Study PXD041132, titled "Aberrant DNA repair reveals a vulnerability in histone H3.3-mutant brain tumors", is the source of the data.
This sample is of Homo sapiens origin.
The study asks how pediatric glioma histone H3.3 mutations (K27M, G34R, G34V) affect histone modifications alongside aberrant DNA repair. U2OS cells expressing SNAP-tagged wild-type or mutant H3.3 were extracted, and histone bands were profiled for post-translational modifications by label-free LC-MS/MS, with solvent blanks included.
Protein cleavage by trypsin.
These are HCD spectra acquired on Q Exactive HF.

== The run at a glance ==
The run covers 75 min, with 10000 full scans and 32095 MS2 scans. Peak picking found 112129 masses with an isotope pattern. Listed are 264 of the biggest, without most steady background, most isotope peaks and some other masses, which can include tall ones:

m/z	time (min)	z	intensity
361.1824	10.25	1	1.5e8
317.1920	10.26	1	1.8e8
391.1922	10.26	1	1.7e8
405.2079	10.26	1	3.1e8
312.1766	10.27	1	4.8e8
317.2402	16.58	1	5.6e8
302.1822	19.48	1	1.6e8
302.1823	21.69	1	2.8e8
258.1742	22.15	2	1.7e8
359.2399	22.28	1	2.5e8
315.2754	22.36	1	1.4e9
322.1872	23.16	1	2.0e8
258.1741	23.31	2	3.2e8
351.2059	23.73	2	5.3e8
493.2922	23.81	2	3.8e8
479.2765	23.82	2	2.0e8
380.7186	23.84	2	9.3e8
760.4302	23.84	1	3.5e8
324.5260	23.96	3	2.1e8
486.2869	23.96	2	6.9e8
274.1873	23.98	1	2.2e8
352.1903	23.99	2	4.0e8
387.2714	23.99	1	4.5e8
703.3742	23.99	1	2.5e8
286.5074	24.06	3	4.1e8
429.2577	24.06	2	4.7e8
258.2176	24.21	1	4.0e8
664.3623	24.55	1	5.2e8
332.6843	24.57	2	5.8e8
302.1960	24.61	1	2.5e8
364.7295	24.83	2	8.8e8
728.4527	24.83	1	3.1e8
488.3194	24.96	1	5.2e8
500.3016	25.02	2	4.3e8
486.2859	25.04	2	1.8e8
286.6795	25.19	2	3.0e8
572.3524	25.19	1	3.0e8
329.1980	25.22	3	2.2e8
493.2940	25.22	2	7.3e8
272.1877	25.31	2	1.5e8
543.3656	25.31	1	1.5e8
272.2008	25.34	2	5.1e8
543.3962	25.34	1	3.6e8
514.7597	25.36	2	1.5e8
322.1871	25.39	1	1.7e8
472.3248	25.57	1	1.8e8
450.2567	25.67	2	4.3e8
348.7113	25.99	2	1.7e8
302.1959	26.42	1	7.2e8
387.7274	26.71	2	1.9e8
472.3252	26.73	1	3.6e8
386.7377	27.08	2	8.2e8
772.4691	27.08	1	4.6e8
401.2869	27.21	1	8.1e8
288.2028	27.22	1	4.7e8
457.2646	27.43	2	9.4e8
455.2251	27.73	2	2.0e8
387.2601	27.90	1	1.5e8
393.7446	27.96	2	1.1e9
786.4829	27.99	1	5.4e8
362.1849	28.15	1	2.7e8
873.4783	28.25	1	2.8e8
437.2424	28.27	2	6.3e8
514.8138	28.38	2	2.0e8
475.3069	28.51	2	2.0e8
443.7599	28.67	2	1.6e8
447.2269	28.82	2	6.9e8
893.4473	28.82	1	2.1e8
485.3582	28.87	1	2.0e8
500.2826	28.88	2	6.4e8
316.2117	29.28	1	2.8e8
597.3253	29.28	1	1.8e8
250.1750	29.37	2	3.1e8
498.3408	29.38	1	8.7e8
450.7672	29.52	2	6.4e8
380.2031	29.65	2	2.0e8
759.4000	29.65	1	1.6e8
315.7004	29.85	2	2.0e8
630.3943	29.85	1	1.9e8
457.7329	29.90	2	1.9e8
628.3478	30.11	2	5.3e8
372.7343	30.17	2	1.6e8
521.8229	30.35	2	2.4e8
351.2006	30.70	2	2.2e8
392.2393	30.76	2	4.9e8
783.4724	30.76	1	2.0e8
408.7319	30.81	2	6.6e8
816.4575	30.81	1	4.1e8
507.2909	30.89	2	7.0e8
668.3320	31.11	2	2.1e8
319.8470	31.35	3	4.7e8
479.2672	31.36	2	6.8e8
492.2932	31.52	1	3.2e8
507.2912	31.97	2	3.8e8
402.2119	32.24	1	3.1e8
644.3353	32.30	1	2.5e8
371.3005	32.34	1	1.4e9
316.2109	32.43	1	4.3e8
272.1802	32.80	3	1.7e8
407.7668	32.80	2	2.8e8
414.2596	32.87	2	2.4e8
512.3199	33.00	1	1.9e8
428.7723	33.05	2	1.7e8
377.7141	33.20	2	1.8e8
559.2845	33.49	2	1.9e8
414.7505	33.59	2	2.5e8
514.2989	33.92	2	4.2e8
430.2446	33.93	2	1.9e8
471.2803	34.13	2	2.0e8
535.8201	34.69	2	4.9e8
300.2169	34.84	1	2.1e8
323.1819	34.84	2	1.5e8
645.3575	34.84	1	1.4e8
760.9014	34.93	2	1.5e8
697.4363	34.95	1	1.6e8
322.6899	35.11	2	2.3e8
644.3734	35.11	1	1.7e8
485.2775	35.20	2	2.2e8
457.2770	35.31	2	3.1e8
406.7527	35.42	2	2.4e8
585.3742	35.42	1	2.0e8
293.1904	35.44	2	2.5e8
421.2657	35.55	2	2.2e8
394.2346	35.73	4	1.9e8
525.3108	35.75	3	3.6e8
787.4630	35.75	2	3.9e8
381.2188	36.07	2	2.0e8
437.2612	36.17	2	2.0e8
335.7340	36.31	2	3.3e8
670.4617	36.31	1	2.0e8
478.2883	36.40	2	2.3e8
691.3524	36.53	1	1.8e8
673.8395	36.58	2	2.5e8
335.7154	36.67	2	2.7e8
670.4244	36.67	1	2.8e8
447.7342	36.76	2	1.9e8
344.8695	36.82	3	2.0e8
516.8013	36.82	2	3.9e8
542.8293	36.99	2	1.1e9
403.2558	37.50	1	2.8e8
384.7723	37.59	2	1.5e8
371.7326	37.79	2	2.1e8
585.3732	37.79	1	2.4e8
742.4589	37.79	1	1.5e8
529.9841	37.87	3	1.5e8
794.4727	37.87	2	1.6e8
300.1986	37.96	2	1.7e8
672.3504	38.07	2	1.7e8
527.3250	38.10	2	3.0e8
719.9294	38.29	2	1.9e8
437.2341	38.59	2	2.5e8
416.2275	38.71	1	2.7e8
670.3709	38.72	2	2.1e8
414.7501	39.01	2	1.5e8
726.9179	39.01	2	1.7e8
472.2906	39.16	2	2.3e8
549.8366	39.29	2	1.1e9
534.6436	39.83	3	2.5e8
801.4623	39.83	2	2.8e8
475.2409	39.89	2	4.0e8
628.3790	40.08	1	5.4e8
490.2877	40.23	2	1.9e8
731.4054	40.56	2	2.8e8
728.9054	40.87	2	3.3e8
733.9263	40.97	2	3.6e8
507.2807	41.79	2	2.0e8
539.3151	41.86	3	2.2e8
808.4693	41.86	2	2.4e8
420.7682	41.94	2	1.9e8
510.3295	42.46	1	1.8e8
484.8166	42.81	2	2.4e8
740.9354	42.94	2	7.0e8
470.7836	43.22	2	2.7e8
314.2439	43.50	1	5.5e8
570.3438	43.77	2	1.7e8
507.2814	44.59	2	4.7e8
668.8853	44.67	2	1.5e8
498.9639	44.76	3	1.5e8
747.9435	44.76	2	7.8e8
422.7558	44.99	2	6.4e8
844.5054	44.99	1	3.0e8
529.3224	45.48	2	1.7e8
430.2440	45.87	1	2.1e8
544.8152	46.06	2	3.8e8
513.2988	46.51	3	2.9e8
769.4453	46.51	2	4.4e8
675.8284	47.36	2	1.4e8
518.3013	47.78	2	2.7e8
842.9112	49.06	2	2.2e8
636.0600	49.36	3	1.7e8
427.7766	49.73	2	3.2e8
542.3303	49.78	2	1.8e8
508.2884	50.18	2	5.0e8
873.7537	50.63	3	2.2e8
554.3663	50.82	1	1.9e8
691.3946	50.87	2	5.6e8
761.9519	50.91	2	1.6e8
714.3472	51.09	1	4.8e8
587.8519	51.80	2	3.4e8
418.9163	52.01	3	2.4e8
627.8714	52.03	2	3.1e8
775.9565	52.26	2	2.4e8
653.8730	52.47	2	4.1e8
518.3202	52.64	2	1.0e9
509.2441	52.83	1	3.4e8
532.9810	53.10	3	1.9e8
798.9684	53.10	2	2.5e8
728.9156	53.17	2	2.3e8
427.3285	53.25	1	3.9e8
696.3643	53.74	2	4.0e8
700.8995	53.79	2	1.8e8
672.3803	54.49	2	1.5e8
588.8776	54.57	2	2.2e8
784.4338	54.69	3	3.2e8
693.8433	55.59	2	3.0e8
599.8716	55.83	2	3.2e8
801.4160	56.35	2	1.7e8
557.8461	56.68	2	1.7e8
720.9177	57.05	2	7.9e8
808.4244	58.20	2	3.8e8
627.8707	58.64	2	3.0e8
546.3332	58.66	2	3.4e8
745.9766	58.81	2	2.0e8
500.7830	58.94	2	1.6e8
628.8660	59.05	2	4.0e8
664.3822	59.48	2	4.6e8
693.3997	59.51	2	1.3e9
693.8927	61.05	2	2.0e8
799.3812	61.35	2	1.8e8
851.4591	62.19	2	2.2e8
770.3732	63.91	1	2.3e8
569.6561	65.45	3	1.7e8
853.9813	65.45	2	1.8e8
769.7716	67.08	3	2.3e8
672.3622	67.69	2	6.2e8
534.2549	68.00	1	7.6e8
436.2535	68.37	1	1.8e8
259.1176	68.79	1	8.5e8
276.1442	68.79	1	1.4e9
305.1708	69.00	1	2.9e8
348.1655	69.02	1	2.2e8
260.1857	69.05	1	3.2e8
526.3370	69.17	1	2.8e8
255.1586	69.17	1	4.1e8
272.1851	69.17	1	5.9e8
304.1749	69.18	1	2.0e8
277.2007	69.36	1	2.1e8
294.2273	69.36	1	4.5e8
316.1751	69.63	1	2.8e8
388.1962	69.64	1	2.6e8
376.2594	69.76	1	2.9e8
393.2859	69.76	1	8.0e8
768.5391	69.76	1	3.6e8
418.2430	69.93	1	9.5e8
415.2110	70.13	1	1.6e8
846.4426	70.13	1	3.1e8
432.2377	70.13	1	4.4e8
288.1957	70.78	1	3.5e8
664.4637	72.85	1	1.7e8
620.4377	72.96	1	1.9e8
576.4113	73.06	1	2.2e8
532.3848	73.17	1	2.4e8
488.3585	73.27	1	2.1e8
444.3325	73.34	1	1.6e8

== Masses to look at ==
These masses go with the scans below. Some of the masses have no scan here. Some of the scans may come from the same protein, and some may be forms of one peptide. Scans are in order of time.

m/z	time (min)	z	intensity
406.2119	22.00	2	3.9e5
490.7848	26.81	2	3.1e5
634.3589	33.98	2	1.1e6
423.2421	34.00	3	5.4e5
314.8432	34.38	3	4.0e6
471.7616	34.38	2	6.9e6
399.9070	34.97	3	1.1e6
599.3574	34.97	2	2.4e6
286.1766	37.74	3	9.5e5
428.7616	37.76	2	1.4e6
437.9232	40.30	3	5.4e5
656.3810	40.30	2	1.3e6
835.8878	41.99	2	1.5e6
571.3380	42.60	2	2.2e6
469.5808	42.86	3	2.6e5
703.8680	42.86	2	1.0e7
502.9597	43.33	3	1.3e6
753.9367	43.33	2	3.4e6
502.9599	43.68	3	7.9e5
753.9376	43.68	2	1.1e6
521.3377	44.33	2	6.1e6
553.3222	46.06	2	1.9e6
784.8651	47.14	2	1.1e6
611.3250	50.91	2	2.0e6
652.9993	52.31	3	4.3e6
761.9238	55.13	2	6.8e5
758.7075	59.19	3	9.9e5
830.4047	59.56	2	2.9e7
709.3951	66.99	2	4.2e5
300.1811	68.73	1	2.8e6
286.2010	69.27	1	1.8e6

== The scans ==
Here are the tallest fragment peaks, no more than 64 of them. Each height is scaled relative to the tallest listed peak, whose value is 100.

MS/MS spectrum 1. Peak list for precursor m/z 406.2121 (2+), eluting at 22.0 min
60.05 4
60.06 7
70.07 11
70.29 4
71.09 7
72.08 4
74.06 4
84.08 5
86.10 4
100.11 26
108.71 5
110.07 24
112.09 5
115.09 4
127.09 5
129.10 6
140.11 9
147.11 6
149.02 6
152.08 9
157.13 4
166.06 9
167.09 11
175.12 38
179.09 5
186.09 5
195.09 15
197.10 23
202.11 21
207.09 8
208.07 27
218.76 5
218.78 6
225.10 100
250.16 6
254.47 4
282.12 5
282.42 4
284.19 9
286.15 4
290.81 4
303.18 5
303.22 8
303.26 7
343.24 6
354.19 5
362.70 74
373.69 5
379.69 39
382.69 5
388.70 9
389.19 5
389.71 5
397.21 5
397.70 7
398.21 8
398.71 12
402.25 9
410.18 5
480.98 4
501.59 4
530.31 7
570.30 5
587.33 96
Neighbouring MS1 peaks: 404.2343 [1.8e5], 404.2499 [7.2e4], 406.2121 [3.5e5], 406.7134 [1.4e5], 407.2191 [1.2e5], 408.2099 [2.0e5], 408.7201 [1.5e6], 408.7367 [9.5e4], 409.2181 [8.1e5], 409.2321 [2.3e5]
Match: SHGQVQR
Posterior probability: 99%
Source protein: Ribosome biogenesis protein BOP1 (BOP1, Q14137)
Fragment matches: {"a1": 60.05, "immonium V": 72.08, "immonium H": 110.07, "immonium R-NH3": 112.09, "internal HG-CO": 167.09, "y1": 175.12, "internal GQ": 186.09, "internal HG": 195.09, "a2": 197.10, "b2-H2O": 207.09, "b2": 225.10, "b3": 282.12, "y2-NH3": 286.15, "y2": 303.18, "y6-NH3^2+": 354.19, "y6^2+": 362.70, "precursor-H2O^2+": 397.21, "precursor-NH3^2+": 397.70, "y3": 402.25, "b4": 410.18, "y4": 530.31, "y5-NH3": 570.30, "y5": 587.33}

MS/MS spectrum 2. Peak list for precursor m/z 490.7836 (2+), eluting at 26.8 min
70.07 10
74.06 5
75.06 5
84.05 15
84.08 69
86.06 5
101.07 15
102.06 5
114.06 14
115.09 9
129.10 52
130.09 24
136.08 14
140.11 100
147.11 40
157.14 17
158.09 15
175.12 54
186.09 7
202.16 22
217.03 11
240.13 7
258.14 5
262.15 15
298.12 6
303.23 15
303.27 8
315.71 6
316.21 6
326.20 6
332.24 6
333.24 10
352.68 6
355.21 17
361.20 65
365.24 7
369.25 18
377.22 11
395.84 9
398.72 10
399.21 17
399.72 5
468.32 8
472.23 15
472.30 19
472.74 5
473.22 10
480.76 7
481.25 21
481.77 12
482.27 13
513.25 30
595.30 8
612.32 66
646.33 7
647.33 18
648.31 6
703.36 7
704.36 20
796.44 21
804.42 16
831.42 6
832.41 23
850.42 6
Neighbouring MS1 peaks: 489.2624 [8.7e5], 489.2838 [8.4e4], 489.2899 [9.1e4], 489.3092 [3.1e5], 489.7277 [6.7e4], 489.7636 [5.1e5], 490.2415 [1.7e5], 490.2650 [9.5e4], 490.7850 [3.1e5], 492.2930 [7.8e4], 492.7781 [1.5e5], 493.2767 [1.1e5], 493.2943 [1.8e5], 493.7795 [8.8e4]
Match: K(prop)K(prop)VNHSR
Posterior probability: 85%
Lower-ranked matches: (prop)-KK(prop)VNHSR (confidence 5%)
Source protein: RNA polymerase II subunit A C-terminal domain phosphatase (CTDP1, Q9Y5B0)
Fragment matches under the best match: {"a1": 157.14, "y1-NH3": 158.09, "y1": 175.12, "y2": 262.15, "b2": 369.25, "y6^2+": 398.72, "y3": 399.21, "b3": 468.32, "precursor-NH3^2+": 482.27, "y4": 513.25, "y5-NH3": 595.30, "y5": 612.32, "y6": 796.44}

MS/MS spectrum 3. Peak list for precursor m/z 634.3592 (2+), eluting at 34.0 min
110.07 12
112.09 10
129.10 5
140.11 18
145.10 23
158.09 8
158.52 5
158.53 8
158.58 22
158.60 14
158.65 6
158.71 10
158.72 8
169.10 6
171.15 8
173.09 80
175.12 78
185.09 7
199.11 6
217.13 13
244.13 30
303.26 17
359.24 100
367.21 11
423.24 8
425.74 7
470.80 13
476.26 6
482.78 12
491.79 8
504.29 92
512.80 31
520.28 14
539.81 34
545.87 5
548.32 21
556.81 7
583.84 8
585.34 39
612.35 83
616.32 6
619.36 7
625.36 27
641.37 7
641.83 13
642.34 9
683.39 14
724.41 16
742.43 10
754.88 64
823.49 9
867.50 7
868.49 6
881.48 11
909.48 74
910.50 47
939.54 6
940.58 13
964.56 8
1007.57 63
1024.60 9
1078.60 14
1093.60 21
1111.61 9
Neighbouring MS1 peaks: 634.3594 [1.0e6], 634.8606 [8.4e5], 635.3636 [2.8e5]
Match: TAAPSVRPEK(prop)R
Posterior probability: 90%
Source protein: Ribosome biogenesis protein BOP1 (BOP1, Q14137)
Fragment matches: {"immonium R-NH3": 112.09, "a2": 145.10, "y1-NH3": 158.09, "internal AP": 169.10, "b2": 173.09, "y1": 175.12, "internal PS": 185.09, "b3": 244.13, "y2": 359.24, "y8-NH3^2+": 504.29, "y8^2+": 512.80, "y9-NH3^2+": 539.81, "y9^2+": 548.32, "y10^2+": 583.84, "y4": 585.34, "precursor-H2O^2+": 625.36, "b7": 683.39, "y5-NH3": 724.41, "y6-NH3": 823.49, "a9": 881.48, "b9": 909.48, "y8-NH3": 1007.57, "y8": 1024.60, "y9-NH3": 1078.60, "b10": 1093.60}

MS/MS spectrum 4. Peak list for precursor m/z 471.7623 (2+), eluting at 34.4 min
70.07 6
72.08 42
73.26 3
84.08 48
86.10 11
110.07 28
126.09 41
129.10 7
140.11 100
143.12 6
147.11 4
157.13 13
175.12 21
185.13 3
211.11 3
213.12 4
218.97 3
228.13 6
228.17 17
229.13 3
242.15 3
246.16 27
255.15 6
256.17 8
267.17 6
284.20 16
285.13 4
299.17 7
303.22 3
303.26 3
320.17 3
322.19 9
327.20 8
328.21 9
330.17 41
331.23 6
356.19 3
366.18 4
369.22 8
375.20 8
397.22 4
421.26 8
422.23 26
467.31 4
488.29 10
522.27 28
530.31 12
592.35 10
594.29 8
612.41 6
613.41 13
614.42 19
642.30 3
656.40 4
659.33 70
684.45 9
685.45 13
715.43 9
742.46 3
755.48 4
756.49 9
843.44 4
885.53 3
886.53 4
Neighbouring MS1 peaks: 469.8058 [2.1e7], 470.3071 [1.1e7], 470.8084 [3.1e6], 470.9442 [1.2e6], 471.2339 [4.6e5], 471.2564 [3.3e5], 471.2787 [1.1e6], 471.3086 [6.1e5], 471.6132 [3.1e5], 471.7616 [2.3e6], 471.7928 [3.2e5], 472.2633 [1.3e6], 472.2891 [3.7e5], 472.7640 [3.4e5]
Match: VK(prop)HFEAR
Posterior probability: 90%
Source protein: Delta(24)-sterol reductase (DHCR24, Q15392)
Fragment matches: {"immonium V": 72.08, "immonium H": 110.07, "y1": 175.12, "y2-NH3": 229.13, "y2": 246.16, "b2-NH3": 267.17, "b2": 284.20, "y5^2+": 330.17, "y3": 375.20, "b3": 421.26, "y6^2+": 422.23, "y4": 522.27, "y5-NH3": 642.30, "y5": 659.33, "y6": 843.44}

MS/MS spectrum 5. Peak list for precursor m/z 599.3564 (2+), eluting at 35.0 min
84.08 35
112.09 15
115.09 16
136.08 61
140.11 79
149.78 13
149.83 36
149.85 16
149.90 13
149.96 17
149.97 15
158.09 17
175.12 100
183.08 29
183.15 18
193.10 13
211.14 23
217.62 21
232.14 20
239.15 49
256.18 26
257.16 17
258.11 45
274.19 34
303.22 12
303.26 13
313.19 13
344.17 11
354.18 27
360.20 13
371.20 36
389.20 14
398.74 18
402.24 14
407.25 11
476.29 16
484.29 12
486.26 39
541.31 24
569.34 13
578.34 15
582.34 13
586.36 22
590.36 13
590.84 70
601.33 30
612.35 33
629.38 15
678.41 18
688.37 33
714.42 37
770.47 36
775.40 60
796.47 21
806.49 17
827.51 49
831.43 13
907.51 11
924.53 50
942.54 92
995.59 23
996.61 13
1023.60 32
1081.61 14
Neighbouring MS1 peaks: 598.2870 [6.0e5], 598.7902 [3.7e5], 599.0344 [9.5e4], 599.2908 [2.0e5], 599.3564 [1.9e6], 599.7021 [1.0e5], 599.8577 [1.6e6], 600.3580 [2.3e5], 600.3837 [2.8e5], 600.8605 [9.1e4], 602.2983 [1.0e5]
Match: VRDIQK(prop)QVR
Posterior probability: 90%
Source protein: Delta(24)-sterol reductase (DHCR24, Q15392)
Fragment matches: {"immonium R-NH3": 112.09, "y1-NH3": 158.09, "y1": 175.12, "b2-NH3": 239.15, "b2": 256.18, "y2-NH3": 257.16, "y2": 274.19, "internal QK(prop)": 313.19, "b3-NH3": 354.18, "b3": 371.20, "b6^2+": 398.74, "y3": 402.24, "b4": 484.29, "y8-NH3^2+": 541.31, "y4-NH3": 569.34, "y4": 586.36, "precursor-H2O^2+": 590.36, "precursor-NH3^2+": 590.84, "b5": 612.35, "y5": 714.42, "b6": 796.47, "y6": 827.51, "b7-NH3": 907.51, "b7": 924.53, "y7": 942.54, "a8": 995.59, "b8": 1023.60, "y8-NH3": 1081.61}

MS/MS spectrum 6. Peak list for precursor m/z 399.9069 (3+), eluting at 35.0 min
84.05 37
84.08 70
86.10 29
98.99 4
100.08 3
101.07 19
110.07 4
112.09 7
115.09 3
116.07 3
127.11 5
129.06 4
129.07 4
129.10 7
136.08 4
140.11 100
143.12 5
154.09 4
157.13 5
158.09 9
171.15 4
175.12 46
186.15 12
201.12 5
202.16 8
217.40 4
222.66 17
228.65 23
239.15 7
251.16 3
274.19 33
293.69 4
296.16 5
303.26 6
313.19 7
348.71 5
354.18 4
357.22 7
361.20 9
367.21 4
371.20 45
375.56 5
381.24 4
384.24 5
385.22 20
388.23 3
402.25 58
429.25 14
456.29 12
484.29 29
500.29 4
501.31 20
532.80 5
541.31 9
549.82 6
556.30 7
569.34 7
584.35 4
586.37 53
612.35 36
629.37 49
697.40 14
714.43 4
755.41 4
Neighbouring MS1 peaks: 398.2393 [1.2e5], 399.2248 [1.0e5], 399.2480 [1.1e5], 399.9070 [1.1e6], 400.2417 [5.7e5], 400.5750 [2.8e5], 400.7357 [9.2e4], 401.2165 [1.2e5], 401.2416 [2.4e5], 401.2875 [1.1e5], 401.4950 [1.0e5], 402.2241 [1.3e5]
Same neutral mass as scan 5, in a different charge state and at about the same time. Shared peaks include that scan's b3, b4, b5, y1, y2, y3, y4 and y5.
Match: VRDIQK(prop)QVR
Posterior probability: 90%
Source protein: Delta(24)-sterol reductase (DHCR24, Q15392)
Fragment matches: {"immonium Q-NH3": 84.05, "immonium L/I": 86.10, "immonium Q": 101.07, "immonium R-NH3": 112.09, "y1-NH3": 158.09, "y1": 175.12, "b2-NH3": 239.15, "y2": 274.19, "y4^2+": 293.69, "internal QK(prop)": 313.19, "b3-NH3": 354.18, "b3": 371.20, "y3-H2O": 384.24, "y3-NH3": 385.22, "y3": 402.25, "a4": 456.29, "b4": 484.29, "y8-NH3^2+": 541.31, "y8^2+": 549.82, "y4-NH3": 569.34, "a5": 584.35, "y4": 586.37, "b5": 612.35, "y5-NH3": 697.40, "y5": 714.43}

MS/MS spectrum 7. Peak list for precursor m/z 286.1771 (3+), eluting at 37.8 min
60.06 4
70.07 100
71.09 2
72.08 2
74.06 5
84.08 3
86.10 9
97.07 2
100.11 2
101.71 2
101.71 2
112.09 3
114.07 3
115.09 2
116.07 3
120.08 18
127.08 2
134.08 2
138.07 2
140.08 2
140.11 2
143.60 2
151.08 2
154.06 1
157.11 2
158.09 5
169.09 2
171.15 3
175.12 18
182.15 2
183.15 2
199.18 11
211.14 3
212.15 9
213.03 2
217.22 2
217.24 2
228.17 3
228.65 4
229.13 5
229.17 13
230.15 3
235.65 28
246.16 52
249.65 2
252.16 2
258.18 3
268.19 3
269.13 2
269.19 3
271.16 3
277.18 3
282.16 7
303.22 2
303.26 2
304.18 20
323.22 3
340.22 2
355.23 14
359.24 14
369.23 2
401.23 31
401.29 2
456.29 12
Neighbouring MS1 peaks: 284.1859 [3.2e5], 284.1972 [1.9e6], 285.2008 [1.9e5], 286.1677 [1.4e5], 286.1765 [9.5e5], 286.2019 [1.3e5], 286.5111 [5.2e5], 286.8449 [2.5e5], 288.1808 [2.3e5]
Match: FRPPIAR
Posterior probability: 99%
Source protein: Quinone oxidoreductase-like protein 1 (CRYZL1, O95825)
Fragment matches: {"immonium P": 70.07, "immonium L/I": 86.10, "immonium R-NH3": 112.09, "immonium F": 120.08, "y1-H2O": 157.11, "y1-NH3": 158.09, "y1": 175.12, "internal PI-CO": 183.15, "internal PI": 211.14, "y4^2+": 228.65, "y2-NH3": 229.13, "y2": 246.16, "b4^2+": 249.65, "y5^2+": 277.18, "b2": 304.18, "y6^2+": 355.23, "y3": 359.24, "b3": 401.23, "y4": 456.29}

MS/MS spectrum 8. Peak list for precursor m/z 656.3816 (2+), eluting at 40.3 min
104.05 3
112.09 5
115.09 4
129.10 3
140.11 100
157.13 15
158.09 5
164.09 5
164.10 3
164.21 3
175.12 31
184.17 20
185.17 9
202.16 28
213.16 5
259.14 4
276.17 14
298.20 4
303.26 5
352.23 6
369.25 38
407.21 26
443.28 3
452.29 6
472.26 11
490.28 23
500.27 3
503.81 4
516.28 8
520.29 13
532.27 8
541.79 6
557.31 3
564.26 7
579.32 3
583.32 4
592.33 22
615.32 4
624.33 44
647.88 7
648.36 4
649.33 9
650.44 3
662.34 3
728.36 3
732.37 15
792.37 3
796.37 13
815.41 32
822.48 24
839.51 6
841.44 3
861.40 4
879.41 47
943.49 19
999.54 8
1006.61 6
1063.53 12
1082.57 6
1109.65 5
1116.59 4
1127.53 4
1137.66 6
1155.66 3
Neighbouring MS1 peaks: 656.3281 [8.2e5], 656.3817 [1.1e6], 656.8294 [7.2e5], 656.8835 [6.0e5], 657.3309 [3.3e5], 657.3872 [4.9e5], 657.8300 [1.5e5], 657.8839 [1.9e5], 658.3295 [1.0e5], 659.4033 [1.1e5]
Match: LVRPK(prop)GDK(prop)MR
Posterior probability: 90%
Source protein: Serpin H1 (SERPINH1, P50454)
Fragment matches: {"immonium M": 104.05, "immonium R-NH3": 112.09, "y1-NH3": 158.09, "y1": 175.12, "a2": 185.17, "b2": 213.16, "b3-NH3": 352.23, "y7^2+": 472.26, "y3": 490.28, "b8^2+": 503.81, "y8-NH3^2+": 541.79, "precursor-NH3^2+": 647.88, "b5": 650.44, "y5": 662.34, "b7": 822.48, "y7": 943.49, "b8": 1006.61, "y8-NH3": 1082.57, "a9": 1109.65, "b9": 1137.66}

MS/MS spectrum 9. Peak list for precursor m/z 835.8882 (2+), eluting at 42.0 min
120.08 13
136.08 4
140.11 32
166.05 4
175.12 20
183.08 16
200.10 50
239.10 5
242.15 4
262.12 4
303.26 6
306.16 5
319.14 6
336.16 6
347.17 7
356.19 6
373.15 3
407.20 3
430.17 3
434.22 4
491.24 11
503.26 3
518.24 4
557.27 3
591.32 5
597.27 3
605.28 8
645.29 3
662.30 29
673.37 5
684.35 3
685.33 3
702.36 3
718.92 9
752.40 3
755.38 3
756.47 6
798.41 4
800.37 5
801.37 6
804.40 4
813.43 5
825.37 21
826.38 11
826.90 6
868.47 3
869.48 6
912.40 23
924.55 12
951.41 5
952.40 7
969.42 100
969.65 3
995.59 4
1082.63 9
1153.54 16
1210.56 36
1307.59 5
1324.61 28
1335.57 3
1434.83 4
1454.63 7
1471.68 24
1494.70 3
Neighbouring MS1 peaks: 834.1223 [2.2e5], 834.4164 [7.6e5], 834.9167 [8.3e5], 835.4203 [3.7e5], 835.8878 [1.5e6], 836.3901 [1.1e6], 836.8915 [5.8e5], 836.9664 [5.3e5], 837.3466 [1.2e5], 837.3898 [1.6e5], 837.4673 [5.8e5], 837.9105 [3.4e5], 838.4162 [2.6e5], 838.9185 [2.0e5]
Match: AQFNGK(prop)GSYGNGGAMR
Posterior probability: 90%
Source protein: ADP-ribosylhydrolase ARH3 (ADPRS, Q9NX46)
Fragment matches: {"immonium F": 120.08, "immonium Y": 136.08, "y1": 175.12, "b2-NH3": 183.08, "b2": 200.10, "internal GK(prop)": 242.15, "internal FN": 262.12, "y2": 306.16, "internal FNG": 319.14, "b3": 347.17, "internal NGK(prop)": 356.19, "y4": 434.22, "y5": 491.24, "internal FNGK(prop)": 503.26, "b5": 518.24, "y12-NH3^2+": 597.27, "y6": 605.28, "y7": 662.30, "b6-H2O": 684.35, "b6-NH3": 685.33, "b6": 702.36, "y15^2+": 800.37, "y8": 825.37, "y9": 912.40, "y10-H2O": 951.41, "y10-NH3": 952.40, "y10": 969.42, "y11": 1153.54, "y12": 1210.56, "y13-NH3": 1307.59, "y13": 1324.61, "y14": 1471.68}

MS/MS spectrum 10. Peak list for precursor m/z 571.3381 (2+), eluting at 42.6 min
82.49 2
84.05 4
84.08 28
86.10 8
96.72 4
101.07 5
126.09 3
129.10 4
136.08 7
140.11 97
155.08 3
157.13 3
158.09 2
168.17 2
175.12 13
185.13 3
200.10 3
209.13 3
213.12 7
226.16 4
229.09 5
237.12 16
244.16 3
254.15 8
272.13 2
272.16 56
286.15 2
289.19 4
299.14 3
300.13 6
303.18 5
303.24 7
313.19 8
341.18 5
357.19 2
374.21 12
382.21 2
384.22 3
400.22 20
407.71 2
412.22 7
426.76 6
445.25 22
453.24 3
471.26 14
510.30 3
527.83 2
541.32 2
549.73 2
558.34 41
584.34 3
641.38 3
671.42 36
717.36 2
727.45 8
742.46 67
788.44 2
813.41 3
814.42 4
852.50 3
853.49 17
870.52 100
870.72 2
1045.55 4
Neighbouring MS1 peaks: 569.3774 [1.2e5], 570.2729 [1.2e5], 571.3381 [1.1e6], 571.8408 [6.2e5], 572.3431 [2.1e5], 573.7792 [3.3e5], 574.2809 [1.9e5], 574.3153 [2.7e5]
Match: SK(prop)QAILAAQR
Posterior probability: 90%
Source protein: Endothelial differentiation-related factor 1 (EDF1, O60869)
Fragment matches: {"immonium Q-NH3": 84.05, "immonium L/I": 86.10, "immonium Q": 101.07, "internal AI-CO": 157.13, "y1-NH3": 158.09, "y1": 175.12, "internal AI": 185.13, "internal QA": 200.10, "a2": 244.16, "b2-H2O": 254.15, "b2": 272.16, "y2-NH3": 286.15, "y2": 303.18, "internal K(prop)Q": 313.19, "y3-NH3": 357.19, "y3": 374.21, "b3-H2O": 382.21, "internal K(prop)QA": 384.22, "b3": 400.22, "y4": 445.25, "b4-H2O": 453.24, "b4": 471.26, "y9^2+": 527.83, "y5": 558.34, "b5": 584.34, "y6": 671.42, "y7": 742.46, "y8-NH3": 853.49, "y8": 870.52}

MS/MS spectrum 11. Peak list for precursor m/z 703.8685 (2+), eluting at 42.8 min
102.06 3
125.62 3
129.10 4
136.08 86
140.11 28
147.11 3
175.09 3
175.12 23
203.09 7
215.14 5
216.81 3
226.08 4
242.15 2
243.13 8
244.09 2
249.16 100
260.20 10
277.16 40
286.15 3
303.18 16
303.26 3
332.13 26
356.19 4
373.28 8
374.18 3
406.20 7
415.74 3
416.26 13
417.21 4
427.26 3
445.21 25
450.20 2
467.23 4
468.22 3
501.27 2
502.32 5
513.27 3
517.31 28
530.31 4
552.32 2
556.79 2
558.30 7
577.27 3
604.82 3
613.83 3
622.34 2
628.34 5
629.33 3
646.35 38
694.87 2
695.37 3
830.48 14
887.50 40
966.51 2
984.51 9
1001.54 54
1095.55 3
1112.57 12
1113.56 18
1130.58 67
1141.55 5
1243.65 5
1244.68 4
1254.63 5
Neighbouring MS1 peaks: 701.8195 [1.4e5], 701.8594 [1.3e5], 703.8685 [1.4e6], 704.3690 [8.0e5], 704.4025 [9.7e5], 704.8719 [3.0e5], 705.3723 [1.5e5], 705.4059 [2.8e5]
Match: YLENGK(prop)ETLQR
Posterior probability: 90%
Source protein: HLA class I histocompatibility antigen, A alpha chain (HLA-A, P04439) (or a close relative)
Fragment matches: {"immonium E": 102.06, "immonium Y": 136.08, "y1": 175.12, "internal TL": 215.14, "internal EN-H2O": 226.08, "internal GK(prop)": 242.15, "internal LE": 243.13, "internal EN": 244.09, "a2": 249.16, "b2": 277.16, "y2-NH3": 286.15, "y2": 303.18, "internal NGK(prop)": 356.19, "b3": 406.20, "y6^2+": 415.74, "y3": 416.26, "y8^2+": 501.27, "y4": 517.31, "y9-H2O^2+": 556.79, "b5": 577.27, "y10-NH3^2+": 613.83, "y10^2+": 622.34, "y5-H2O": 628.34, "y5": 646.35, "precursor-H2O^2+": 694.87, "precursor-H2O^2+ isotope": 695.37, "y6": 830.48, "y7": 887.50, "y8-NH3": 984.51, "y8": 1001.54, "y9-H2O": 1112.57, "y9-NH3": 1113.56, "y9": 1130.58}

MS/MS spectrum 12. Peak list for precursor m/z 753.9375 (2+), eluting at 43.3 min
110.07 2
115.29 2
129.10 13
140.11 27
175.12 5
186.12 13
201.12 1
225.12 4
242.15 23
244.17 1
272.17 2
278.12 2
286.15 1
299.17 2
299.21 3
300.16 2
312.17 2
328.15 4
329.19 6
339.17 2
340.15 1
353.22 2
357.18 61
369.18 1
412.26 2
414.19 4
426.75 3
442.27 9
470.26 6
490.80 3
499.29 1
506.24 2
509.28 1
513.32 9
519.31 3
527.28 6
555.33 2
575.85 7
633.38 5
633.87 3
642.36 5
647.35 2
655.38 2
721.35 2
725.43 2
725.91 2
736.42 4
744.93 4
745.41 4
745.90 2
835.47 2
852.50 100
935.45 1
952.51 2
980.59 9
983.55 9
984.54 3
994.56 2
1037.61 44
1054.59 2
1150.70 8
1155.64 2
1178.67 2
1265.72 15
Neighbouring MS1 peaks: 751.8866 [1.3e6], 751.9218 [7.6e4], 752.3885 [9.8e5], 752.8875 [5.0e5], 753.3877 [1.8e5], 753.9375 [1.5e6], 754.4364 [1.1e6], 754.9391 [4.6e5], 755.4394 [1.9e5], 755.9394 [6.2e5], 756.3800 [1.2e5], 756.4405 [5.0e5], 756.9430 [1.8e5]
Match: GK(prop)DIGKPIEK(prop)GPR
Posterior probability: 90%
Source protein: Endothelial differentiation-related factor 1 (EDF1, O60869)
Fragment matches: {"y1": 175.12, "internal GK": 186.12, "b2-NH3": 225.12, "b2": 242.15, "y2": 272.17, "internal IGK": 299.21, "internal K(prop)D": 300.16, "y3-NH3": 312.17, "y3": 329.19, "b3-H2O": 339.17, "b3-NH3": 340.15, "b3": 357.18, "y7^2+": 426.75, "a4": 442.27, "b4": 470.26, "y8^2+": 490.80, "a5": 499.29, "b5-H2O": 509.28, "y4": 513.32, "y9^2+": 519.31, "b5": 527.28, "y10^2+": 575.85, "y5": 642.36, "b6": 655.38, "y12^2+": 725.43, "precursor-H2O^2+": 744.93, "y7-NH3": 835.47, "y7": 852.50, "y8": 980.59, "b9": 994.56, "y9": 1037.61, "y10": 1150.70, "b10": 1178.67, "y11": 1265.72}

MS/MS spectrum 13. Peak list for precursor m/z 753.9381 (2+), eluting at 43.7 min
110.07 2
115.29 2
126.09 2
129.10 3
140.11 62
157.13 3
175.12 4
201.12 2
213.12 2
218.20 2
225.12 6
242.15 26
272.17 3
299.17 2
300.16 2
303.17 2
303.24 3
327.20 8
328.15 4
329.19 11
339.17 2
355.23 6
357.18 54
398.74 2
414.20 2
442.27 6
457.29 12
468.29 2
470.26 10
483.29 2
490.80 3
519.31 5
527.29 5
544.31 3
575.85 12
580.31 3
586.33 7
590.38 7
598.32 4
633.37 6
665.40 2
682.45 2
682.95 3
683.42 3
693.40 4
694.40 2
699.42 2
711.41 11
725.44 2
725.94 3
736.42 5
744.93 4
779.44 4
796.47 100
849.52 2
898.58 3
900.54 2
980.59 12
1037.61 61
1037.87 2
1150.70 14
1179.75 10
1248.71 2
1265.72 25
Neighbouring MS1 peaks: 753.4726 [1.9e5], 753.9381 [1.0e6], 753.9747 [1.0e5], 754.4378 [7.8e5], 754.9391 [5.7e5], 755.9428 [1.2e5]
The same precursor as scan 12 and at about the same time. A modification may sit on another residue here, which would move the fragments between the two sites. The peaks in common include that scan's y3, y8, y8^2+, y9, y9^2+, y10, y10^2+ and y11.
Match: GK(prop)DIGK(prop)PIEKGPR
Posterior probability: 90%
Source protein: Endothelial differentiation-related factor 1 (EDF1, O60869)
Fragment matches: {"y1": 175.12, "b2-NH3": 225.12, "b2": 242.15, "y2": 272.17, "internal K(prop)D": 300.16, "y3": 329.19, "b3-H2O": 339.17, "internal IGK(prop)": 355.23, "b3": 357.18, "y7^2+": 398.74, "a4": 442.27, "y4": 457.29, "internal PIEK": 468.29, "b4": 470.26, "y8^2+": 490.80, "y9^2+": 519.31, "b5": 527.29, "y10^2+": 575.85, "y5": 586.33, "y11^2+": 633.37, "y6": 699.42, "b6": 711.41, "precursor-H2O^2+": 744.93, "y7-NH3": 779.44, "y7": 796.47, "y8": 980.59, "y9": 1037.61, "y10": 1150.70, "y11-NH3": 1248.71, "y11": 1265.72}

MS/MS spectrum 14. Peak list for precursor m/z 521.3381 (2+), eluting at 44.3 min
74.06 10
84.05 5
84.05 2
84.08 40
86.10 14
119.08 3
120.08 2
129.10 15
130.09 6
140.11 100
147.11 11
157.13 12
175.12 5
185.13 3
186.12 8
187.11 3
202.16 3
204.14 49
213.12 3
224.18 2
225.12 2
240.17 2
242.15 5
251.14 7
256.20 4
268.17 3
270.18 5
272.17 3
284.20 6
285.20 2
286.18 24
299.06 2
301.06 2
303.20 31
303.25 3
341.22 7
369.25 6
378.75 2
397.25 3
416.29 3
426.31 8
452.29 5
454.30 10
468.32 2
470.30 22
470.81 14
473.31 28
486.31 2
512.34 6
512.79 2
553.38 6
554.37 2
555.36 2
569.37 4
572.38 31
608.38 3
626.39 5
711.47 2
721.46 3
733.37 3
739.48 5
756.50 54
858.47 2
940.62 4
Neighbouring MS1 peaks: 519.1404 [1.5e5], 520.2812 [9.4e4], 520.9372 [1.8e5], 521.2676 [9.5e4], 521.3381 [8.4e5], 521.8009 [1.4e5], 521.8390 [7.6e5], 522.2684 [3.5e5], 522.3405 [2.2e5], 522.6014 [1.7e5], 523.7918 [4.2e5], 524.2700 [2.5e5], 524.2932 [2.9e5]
Match: TK(prop)K(prop)VGIVGK
Posterior probability: 90%
Source protein: Large ribosomal subunit protein eL43 (RPL37A, P61513)
Fragment matches: {"a1": 74.06, "immonium K-NH3": 84.08, "immonium L/I": 86.10, "y1-H2O": 129.10, "y1-NH3": 130.09, "y1": 147.11, "y2-H2O": 186.12, "y2-NH3": 187.11, "y2": 204.14, "internal K(prop)V-CO": 256.20, "b2-H2O": 268.17, "internal VGI": 270.18, "internal K(prop)V": 284.20, "y3-H2O": 285.20, "b2": 286.18, "y3": 303.20, "internal K(prop)VG": 341.22, "internal K(prop)K(prop)": 369.25, "y7^2+": 378.75, "y4": 416.29, "b3-H2O": 452.29, "internal K(prop)VGI": 454.30, "internal K(prop)K(prop)V": 468.32, "b3": 470.30, "y8^2+": 470.81, "y5": 473.31, "precursor-H2O^2+": 512.34, "b4": 569.37, "y6": 572.38, "b5-H2O": 608.38, "b5": 626.39, "b6-H2O": 721.46, "b6": 739.48, "y7": 756.50, "y8": 940.62}

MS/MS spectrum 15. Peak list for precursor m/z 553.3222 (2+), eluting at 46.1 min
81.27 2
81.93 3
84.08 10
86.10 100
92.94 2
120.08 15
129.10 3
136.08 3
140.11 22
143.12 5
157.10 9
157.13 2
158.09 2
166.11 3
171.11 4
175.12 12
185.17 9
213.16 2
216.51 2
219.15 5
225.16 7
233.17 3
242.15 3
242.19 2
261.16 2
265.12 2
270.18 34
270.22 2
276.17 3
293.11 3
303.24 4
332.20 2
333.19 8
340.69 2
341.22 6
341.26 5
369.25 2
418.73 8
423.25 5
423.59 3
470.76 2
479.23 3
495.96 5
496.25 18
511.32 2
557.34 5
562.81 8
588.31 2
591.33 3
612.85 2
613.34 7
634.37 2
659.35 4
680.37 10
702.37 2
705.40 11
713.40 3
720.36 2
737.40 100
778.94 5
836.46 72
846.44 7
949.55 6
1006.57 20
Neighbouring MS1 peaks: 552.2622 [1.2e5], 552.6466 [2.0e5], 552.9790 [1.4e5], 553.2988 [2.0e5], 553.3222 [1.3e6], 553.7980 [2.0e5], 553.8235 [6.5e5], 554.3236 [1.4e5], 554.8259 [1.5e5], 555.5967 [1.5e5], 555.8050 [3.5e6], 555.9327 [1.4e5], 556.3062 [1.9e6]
Match: VGIVGK(prop)YGTR
Posterior probability: 90%
Source protein: Large ribosomal subunit protein eL43 (RPL37A, P61513)
Fragment matches: {"immonium L/I": 86.10, "a2": 129.10, "immonium Y": 136.08, "internal GI-CO": 143.12, "b2": 157.10, "y1-NH3": 158.09, "internal GI": 171.11, "y1": 175.12, "internal IV-CO": 185.17, "internal IV": 213.16, "internal GK(prop)": 242.15, "a3": 242.19, "b3": 270.18, "y2": 276.17, "y3": 333.19, "y5^2+": 340.69, "internal VGK(prop)": 341.22, "a4": 341.26, "b4": 369.25, "y7^2+": 418.73, "y4-NH3": 479.23, "y4": 496.25, "y5": 680.37, "y6": 737.40, "y7": 836.46, "y8": 949.55, "y9": 1006.57}

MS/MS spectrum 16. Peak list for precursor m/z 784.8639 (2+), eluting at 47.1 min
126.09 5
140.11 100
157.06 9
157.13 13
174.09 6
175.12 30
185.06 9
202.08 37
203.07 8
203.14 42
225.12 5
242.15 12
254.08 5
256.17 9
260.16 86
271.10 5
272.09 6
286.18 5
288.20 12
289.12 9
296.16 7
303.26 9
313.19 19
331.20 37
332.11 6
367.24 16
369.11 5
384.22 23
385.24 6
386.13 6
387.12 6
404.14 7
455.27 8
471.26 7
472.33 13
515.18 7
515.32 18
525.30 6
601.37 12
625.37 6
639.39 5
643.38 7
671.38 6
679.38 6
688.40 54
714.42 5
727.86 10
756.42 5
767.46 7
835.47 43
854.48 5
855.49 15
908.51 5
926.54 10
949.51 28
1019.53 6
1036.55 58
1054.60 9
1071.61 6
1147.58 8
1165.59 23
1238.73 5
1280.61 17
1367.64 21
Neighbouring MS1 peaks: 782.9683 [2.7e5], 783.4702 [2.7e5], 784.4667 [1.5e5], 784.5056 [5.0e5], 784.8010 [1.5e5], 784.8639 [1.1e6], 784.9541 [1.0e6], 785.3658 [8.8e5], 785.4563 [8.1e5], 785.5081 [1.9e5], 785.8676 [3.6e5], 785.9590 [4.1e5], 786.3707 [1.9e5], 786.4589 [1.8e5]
Match: SNSDESNFSEK(prop)LR
Posterior probability: 90%
Source protein: B-cell lymphoma/leukemia 10 (BCL10, O95999)
Fragment matches: {"a2": 174.09, "y1": 175.12, "b2-NH3": 185.06, "b2": 202.08, "internal SD": 203.07, "b3-H2O": 271.10, "b3-NH3": 272.09, "y2": 288.20, "b3": 289.12, "internal SDE": 332.11, "b4-H2O": 386.13, "b4-NH3": 387.12, "b4": 404.14, "y3": 472.33, "b5-H2O": 515.18, "y4": 601.37, "y5-NH3": 671.38, "y5": 688.40, "y6": 835.47, "y7": 949.51, "y8-NH3": 1019.53, "y8": 1036.55, "y9-H2O": 1147.58, "y9": 1165.59, "y10": 1280.61, "y11": 1367.64}

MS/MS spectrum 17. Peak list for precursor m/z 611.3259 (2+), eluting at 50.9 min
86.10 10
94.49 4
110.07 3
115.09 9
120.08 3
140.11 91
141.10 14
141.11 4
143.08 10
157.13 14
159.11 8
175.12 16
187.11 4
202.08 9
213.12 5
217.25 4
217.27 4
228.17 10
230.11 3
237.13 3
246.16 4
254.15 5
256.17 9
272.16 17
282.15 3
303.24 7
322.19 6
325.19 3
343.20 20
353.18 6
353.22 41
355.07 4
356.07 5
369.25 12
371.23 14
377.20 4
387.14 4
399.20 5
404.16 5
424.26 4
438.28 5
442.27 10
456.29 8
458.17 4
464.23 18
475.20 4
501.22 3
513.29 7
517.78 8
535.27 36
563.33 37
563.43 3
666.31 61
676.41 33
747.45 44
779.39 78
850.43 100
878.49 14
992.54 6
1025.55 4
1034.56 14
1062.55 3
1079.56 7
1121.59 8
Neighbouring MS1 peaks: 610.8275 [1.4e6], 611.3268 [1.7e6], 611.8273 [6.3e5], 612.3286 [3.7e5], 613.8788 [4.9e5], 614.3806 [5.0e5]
Match: AASNMALGK(prop)FR
Posterior probability: 90%
Source protein: Serine/threonine-protein phosphatase 5 (PPP5C, P53041)
Fragment matches: {"immonium L/I": 86.10, "a2": 115.09, "immonium F": 120.08, "b2": 143.08, "y1": 175.12, "b3": 230.11, "y2": 322.19, "internal ASNM": 404.16, "b5-NH3": 458.17, "b5": 475.20, "y4": 563.33, "y5": 676.41, "y6": 747.45, "y7": 878.49, "y8": 992.54, "y9-NH3": 1062.55, "y9": 1079.56}

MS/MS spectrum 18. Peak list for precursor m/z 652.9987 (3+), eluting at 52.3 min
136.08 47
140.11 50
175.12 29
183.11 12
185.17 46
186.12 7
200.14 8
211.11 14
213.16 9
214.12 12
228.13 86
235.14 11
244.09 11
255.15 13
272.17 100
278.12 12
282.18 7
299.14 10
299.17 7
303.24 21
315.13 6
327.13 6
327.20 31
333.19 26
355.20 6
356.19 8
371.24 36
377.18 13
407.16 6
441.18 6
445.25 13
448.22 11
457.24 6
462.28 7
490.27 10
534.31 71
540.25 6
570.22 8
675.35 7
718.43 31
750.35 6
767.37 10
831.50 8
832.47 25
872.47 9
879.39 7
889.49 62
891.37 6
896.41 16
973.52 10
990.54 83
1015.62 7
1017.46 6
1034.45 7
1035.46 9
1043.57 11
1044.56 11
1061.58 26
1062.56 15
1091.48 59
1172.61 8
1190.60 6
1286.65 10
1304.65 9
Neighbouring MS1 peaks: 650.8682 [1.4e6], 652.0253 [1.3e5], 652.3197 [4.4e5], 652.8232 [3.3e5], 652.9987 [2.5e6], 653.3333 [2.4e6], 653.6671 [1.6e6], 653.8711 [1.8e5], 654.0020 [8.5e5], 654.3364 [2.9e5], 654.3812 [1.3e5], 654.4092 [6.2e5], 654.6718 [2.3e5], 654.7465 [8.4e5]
Match: INVYYNEATGNK(prop)YVPR
Posterior probability: 90%
Source protein: Tubulin beta-2B chain (TUBB2B, Q9BVA1)
Fragment matches: {"immonium Y": 136.08, "y1": 175.12, "y3^2+": 186.12, "a2": 200.14, "b2-NH3": 211.11, "internal NV": 214.12, "b2": 228.13, "internal NE": 244.09, "y2-NH3": 255.15, "y2": 272.17, "internal YN": 278.12, "internal YY-CO": 299.14, "internal NK(prop)": 299.17, "internal NEA": 315.13, "internal YY": 327.13, "b3": 327.20, "internal GNK(prop)": 356.19, "y3": 371.24, "internal NVY": 377.18, "internal YNE": 407.16, "internal YYN": 441.18, "y7^2+": 445.25, "internal TGNK(prop)": 457.24, "a4": 462.28, "b4": 490.27, "y4": 534.31, "internal NVYY": 540.25, "internal YYNE": 570.22, "y5": 718.43, "b6-NH3": 750.35, "b6": 767.37, "y6": 832.47, "y7-NH3": 872.47, "b7-NH3": 879.39, "y7": 889.49, "y8-NH3": 973.52, "y8": 990.54, "y9-H2O": 1043.57, "y9": 1061.58, "y10-H2O": 1172.61, "y11-H2O": 1286.65, "y11": 1304.65}

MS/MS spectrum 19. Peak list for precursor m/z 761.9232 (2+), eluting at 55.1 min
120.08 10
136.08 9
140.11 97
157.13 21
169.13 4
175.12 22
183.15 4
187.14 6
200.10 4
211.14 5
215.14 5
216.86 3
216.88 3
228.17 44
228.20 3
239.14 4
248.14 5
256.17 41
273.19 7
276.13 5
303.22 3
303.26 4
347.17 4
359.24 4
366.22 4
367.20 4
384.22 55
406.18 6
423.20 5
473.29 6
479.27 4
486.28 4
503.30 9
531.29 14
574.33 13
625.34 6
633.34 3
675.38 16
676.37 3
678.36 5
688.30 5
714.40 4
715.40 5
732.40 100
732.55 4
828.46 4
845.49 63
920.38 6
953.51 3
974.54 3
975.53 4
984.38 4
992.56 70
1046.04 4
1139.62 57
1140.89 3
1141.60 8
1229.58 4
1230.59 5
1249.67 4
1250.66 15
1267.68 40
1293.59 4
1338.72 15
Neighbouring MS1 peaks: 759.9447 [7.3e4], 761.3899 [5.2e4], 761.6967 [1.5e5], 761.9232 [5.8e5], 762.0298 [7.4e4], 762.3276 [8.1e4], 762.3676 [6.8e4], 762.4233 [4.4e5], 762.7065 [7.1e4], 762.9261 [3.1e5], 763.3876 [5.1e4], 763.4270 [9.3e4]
Match: K(prop)AQFFLGTTNK(prop)R
Posterior probability: 85%
Source protein: Armadillo repeat-containing protein 1 (ARMC1, Q9NVT9)
Fragment matches: {"immonium F": 120.08, "a1": 157.13, "y1": 175.12, "internal AQ": 200.10, "a2": 228.17, "b2-NH3": 239.14, "internal QF-CO": 248.14, "b2": 256.17, "internal QF": 276.13, "internal AQF": 347.17, "y2": 359.24, "b3-H2O": 366.22, "b3-NH3": 367.20, "b3": 384.22, "internal QFF": 423.20, "y3": 473.29, "a4": 503.30, "b4": 531.29, "y4": 574.33, "y10-H2O^2+": 625.34, "y5": 675.38, "b5": 678.36, "y6-H2O": 714.40, "y6": 732.40, "y7-NH3": 828.46, "y7": 845.49, "y8-H2O": 974.54, "y8-NH3": 975.53, "y8": 992.56, "y9": 1139.62, "y10-H2O": 1249.67, "y10-NH3": 1250.66, "y10": 1267.68, "y11": 1338.72}

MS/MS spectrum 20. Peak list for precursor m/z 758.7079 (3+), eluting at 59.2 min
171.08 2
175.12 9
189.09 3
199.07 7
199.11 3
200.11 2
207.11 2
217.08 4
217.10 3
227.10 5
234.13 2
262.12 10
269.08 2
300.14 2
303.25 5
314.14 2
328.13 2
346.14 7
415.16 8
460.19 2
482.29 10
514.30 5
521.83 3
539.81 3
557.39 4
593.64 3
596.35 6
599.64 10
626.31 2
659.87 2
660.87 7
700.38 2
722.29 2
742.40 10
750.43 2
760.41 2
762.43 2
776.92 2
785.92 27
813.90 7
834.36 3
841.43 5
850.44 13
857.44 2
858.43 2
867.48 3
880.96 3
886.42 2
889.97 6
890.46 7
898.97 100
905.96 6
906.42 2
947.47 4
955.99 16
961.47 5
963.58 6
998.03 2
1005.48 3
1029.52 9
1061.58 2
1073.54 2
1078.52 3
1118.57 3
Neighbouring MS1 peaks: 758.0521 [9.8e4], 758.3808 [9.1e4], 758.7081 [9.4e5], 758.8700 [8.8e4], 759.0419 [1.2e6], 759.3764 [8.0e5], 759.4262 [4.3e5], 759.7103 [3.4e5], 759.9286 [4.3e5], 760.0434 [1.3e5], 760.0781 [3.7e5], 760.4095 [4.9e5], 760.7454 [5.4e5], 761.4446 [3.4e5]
Match: ESFNPESYELDK(prop)SFRLTR
Posterior probability: 90%
Source protein: Selenide, water dikinase 1 (SEPHS1, P49903)
Fragment matches: {"y1": 175.12, "a2": 189.09, "b2-H2O": 199.07, "internal PE-CO": 199.11, "b2": 217.08, "internal PE": 227.10, "internal FN-CO": 234.13, "internal FN": 262.12, "internal PES": 314.14, "b3-H2O": 346.14, "b4-H2O": 460.19, "y7^2+": 482.29, "y8^2+": 539.81, "y9^2+": 596.35, "y10^2+": 660.87, "y11^2+": 742.40, "y6-NH3": 762.43, "y12-H2O^2+": 776.92, "y12^2+": 785.92, "y13-H2O^2+": 841.43, "y13^2+": 850.44, "y14-H2O^2+": 889.97, "y14-NH3^2+": 890.46, "y14^2+": 898.97, "y15-NH3^2+": 947.47, "y15^2+": 955.99, "y7": 963.58, "y16^2+": 1029.52, "y8-NH3": 1061.58}

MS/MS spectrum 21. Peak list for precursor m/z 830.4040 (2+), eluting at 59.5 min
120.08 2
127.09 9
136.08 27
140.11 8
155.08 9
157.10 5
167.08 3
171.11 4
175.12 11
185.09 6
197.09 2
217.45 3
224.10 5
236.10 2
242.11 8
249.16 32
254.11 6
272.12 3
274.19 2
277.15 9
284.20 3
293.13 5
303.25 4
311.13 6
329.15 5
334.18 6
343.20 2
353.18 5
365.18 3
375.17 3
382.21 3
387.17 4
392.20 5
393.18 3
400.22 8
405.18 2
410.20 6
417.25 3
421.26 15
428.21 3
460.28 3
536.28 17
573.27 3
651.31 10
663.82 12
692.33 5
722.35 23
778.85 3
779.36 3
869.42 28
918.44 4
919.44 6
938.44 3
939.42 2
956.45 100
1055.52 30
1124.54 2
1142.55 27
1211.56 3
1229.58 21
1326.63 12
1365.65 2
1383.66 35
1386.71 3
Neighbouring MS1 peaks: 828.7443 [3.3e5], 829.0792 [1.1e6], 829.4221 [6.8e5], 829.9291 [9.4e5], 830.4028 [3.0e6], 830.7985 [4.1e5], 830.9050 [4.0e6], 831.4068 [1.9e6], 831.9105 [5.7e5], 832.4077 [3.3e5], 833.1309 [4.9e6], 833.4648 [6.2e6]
Match: LYGPSSVSFADDFVR
Posterior probability: 99%
Source protein: Serpin H1 (SERPINH1, P50454)
Fragment matches: {"immonium F": 120.08, "internal GP-CO": 127.09, "immonium Y": 136.08, "internal GP": 155.08, "internal PS-CO": 157.10, "internal PS-H2O": 167.08, "y1": 175.12, "internal PS": 185.09, "internal GPS-H2O": 224.10, "internal GPS": 242.11, "a2": 249.16, "internal PSS-H2O": 254.11, "internal PSS": 272.12, "y2": 274.19, "b2": 277.15, "internal GPSS": 329.15, "b3": 334.18, "internal YGPS": 405.18, "y3": 421.26, "y4": 536.28, "y5": 651.31, "y12^2+": 663.82, "y13^2+": 692.33, "y6": 722.35, "y7": 869.42, "y8-H2O": 938.44, "y8-NH3": 939.42, "y8": 956.45, "y9": 1055.52, "y10": 1142.55, "y11-H2O": 1211.56, "y11": 1229.58, "y12": 1326.63, "y13-H2O": 1365.65, "y13": 1383.66}

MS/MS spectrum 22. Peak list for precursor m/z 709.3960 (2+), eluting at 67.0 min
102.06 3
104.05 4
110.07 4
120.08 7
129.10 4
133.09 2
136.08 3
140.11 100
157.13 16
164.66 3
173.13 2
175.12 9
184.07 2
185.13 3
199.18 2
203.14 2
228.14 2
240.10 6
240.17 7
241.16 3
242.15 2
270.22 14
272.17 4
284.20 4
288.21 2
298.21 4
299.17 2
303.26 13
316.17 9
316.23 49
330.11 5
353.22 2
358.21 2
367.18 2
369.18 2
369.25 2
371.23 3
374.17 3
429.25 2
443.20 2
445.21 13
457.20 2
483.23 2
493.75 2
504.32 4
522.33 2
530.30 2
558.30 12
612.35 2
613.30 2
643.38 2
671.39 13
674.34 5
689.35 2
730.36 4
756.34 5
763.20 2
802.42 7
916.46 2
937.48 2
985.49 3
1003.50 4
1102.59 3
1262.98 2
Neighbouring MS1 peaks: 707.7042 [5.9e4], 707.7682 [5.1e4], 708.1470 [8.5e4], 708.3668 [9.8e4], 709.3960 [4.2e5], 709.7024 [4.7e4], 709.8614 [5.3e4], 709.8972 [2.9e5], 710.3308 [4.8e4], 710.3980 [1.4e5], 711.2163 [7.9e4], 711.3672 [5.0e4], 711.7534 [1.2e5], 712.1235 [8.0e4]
Match: K(prop)MELLMNSVK(prop)I
Posterior probability: 70%
Lower-ranked matches: (prop)-KMELLMNSVK(prop)I (confidence 20%)
Source protein: tRNA-uridine aminocarboxypropyltransferase 2 (DTWD2, Q8NBA8)
Fragment matches under the best match: {"immonium E": 102.06, "immonium M": 104.05, "a1": 157.13, "y2-H2O": 298.21, "b2": 316.17, "y2": 316.23, "internal SVK(prop)-H2O": 353.22, "internal SVK(prop)": 371.23, "internal MEL": 374.17, "b3": 445.21, "b8-NH3^2+": 493.75, "a4": 530.30, "b4": 558.30, "a5": 643.38, "b5": 671.39, "b6": 802.42, "b7": 916.46, "b8-H2O": 985.49, "b8": 1003.50}

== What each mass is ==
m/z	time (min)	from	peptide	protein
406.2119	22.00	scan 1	SHGQVQR	BOP1
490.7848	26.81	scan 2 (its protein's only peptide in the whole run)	K(prop)K(prop)VNHSR (site uncertain)	CTDP1 (rests on one peptide)
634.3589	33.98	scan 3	TAAPSVRPEK(prop)R	BOP1
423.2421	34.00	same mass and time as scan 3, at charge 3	TAAPSVRPEK(prop)R	BOP1
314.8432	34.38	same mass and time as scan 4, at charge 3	VK(prop)HFEAR	DHCR24
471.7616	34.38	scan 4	VK(prop)HFEAR	DHCR24
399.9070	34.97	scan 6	VRDIQK(prop)QVR	DHCR24
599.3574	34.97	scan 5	VRDIQK(prop)QVR	DHCR24
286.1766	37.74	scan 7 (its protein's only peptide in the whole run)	FRPPIAR	CRYZL1 (rests on one peptide)
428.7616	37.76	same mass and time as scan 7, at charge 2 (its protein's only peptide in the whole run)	FRPPIAR	CRYZL1 (rests on one peptide)
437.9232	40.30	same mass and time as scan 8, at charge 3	LVRPK(prop)GDK(prop)MR	SERPINH1
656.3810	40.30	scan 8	LVRPK(prop)GDK(prop)MR	SERPINH1
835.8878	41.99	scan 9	AQFNGK(prop)GSYGNGGAMR	ADPRS
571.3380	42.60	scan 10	SK(prop)QAILAAQR	EDF1
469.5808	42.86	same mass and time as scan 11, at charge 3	YLENGK(prop)ETLQR	HLA-A (or a close relative)
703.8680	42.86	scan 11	YLENGK(prop)ETLQR	HLA-A (or a close relative)
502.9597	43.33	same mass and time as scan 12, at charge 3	GK(prop)DIGKPIEK(prop)GPR	EDF1
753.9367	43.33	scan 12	GK(prop)DIGKPIEK(prop)GPR	EDF1
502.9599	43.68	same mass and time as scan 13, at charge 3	GK(prop)DIGK(prop)PIEKGPR	EDF1
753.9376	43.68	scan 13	GK(prop)DIGK(prop)PIEKGPR	EDF1
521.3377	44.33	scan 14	TK(prop)K(prop)VGIVGK	RPL37A
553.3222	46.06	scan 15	VGIVGK(prop)YGTR	RPL37A
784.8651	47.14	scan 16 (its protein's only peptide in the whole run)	SNSDESNFSEK(prop)LR	BCL10 (rests on one peptide)
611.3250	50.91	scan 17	AASNMALGK(prop)FR	PPP5C
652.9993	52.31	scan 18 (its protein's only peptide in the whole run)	INVYYNEATGNK(prop)YVPR	TUBB2B (rests on one peptide)
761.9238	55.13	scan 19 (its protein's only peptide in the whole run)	K(prop)AQFFLGTTNK(prop)R	ARMC1 (rests on one peptide)
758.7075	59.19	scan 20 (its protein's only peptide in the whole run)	ESFNPESYELDK(prop)SFRLTR	SEPHS1 (rests on one peptide)
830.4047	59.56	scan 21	LYGPSSVSFADDFVR	SERPINH1
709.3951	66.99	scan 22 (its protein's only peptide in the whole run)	K(prop)MELLMNSVK(prop)I (site uncertain)	DTWD2 (rests on one peptide)
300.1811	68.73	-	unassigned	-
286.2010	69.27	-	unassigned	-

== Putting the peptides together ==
- Scans 1 and 3: 2 peptides of Ribosome biogenesis protein BOP1 (BOP1, Q14137). These scans cover residues 10-20 and 578-584 of its 746 residues.
- Scans 4, 5 and 6: 2 peptides of Delta(24)-sterol reductase (DHCR24, Q15392). These scans cover residues 71-79 and 445-451 of its 516 residues.
- Scans 8 and 21: 2 peptides of Serpin H1 (SERPINH1, P50454). These scans cover residues 134-148 and 406-415 of its 418 residues.
- Scans 10, 12 and 13: 2 peptides of Endothelial differentiation-related factor 1 (EDF1, O60869). These scans cover residues 24-33 and 134-146 of its 148 residues.
- Scans 14 and 15: 2 peptides of Large ribosomal subunit protein eL43 (RPL37A, P61513). These scans cover residues 5-17 of its 92 residues.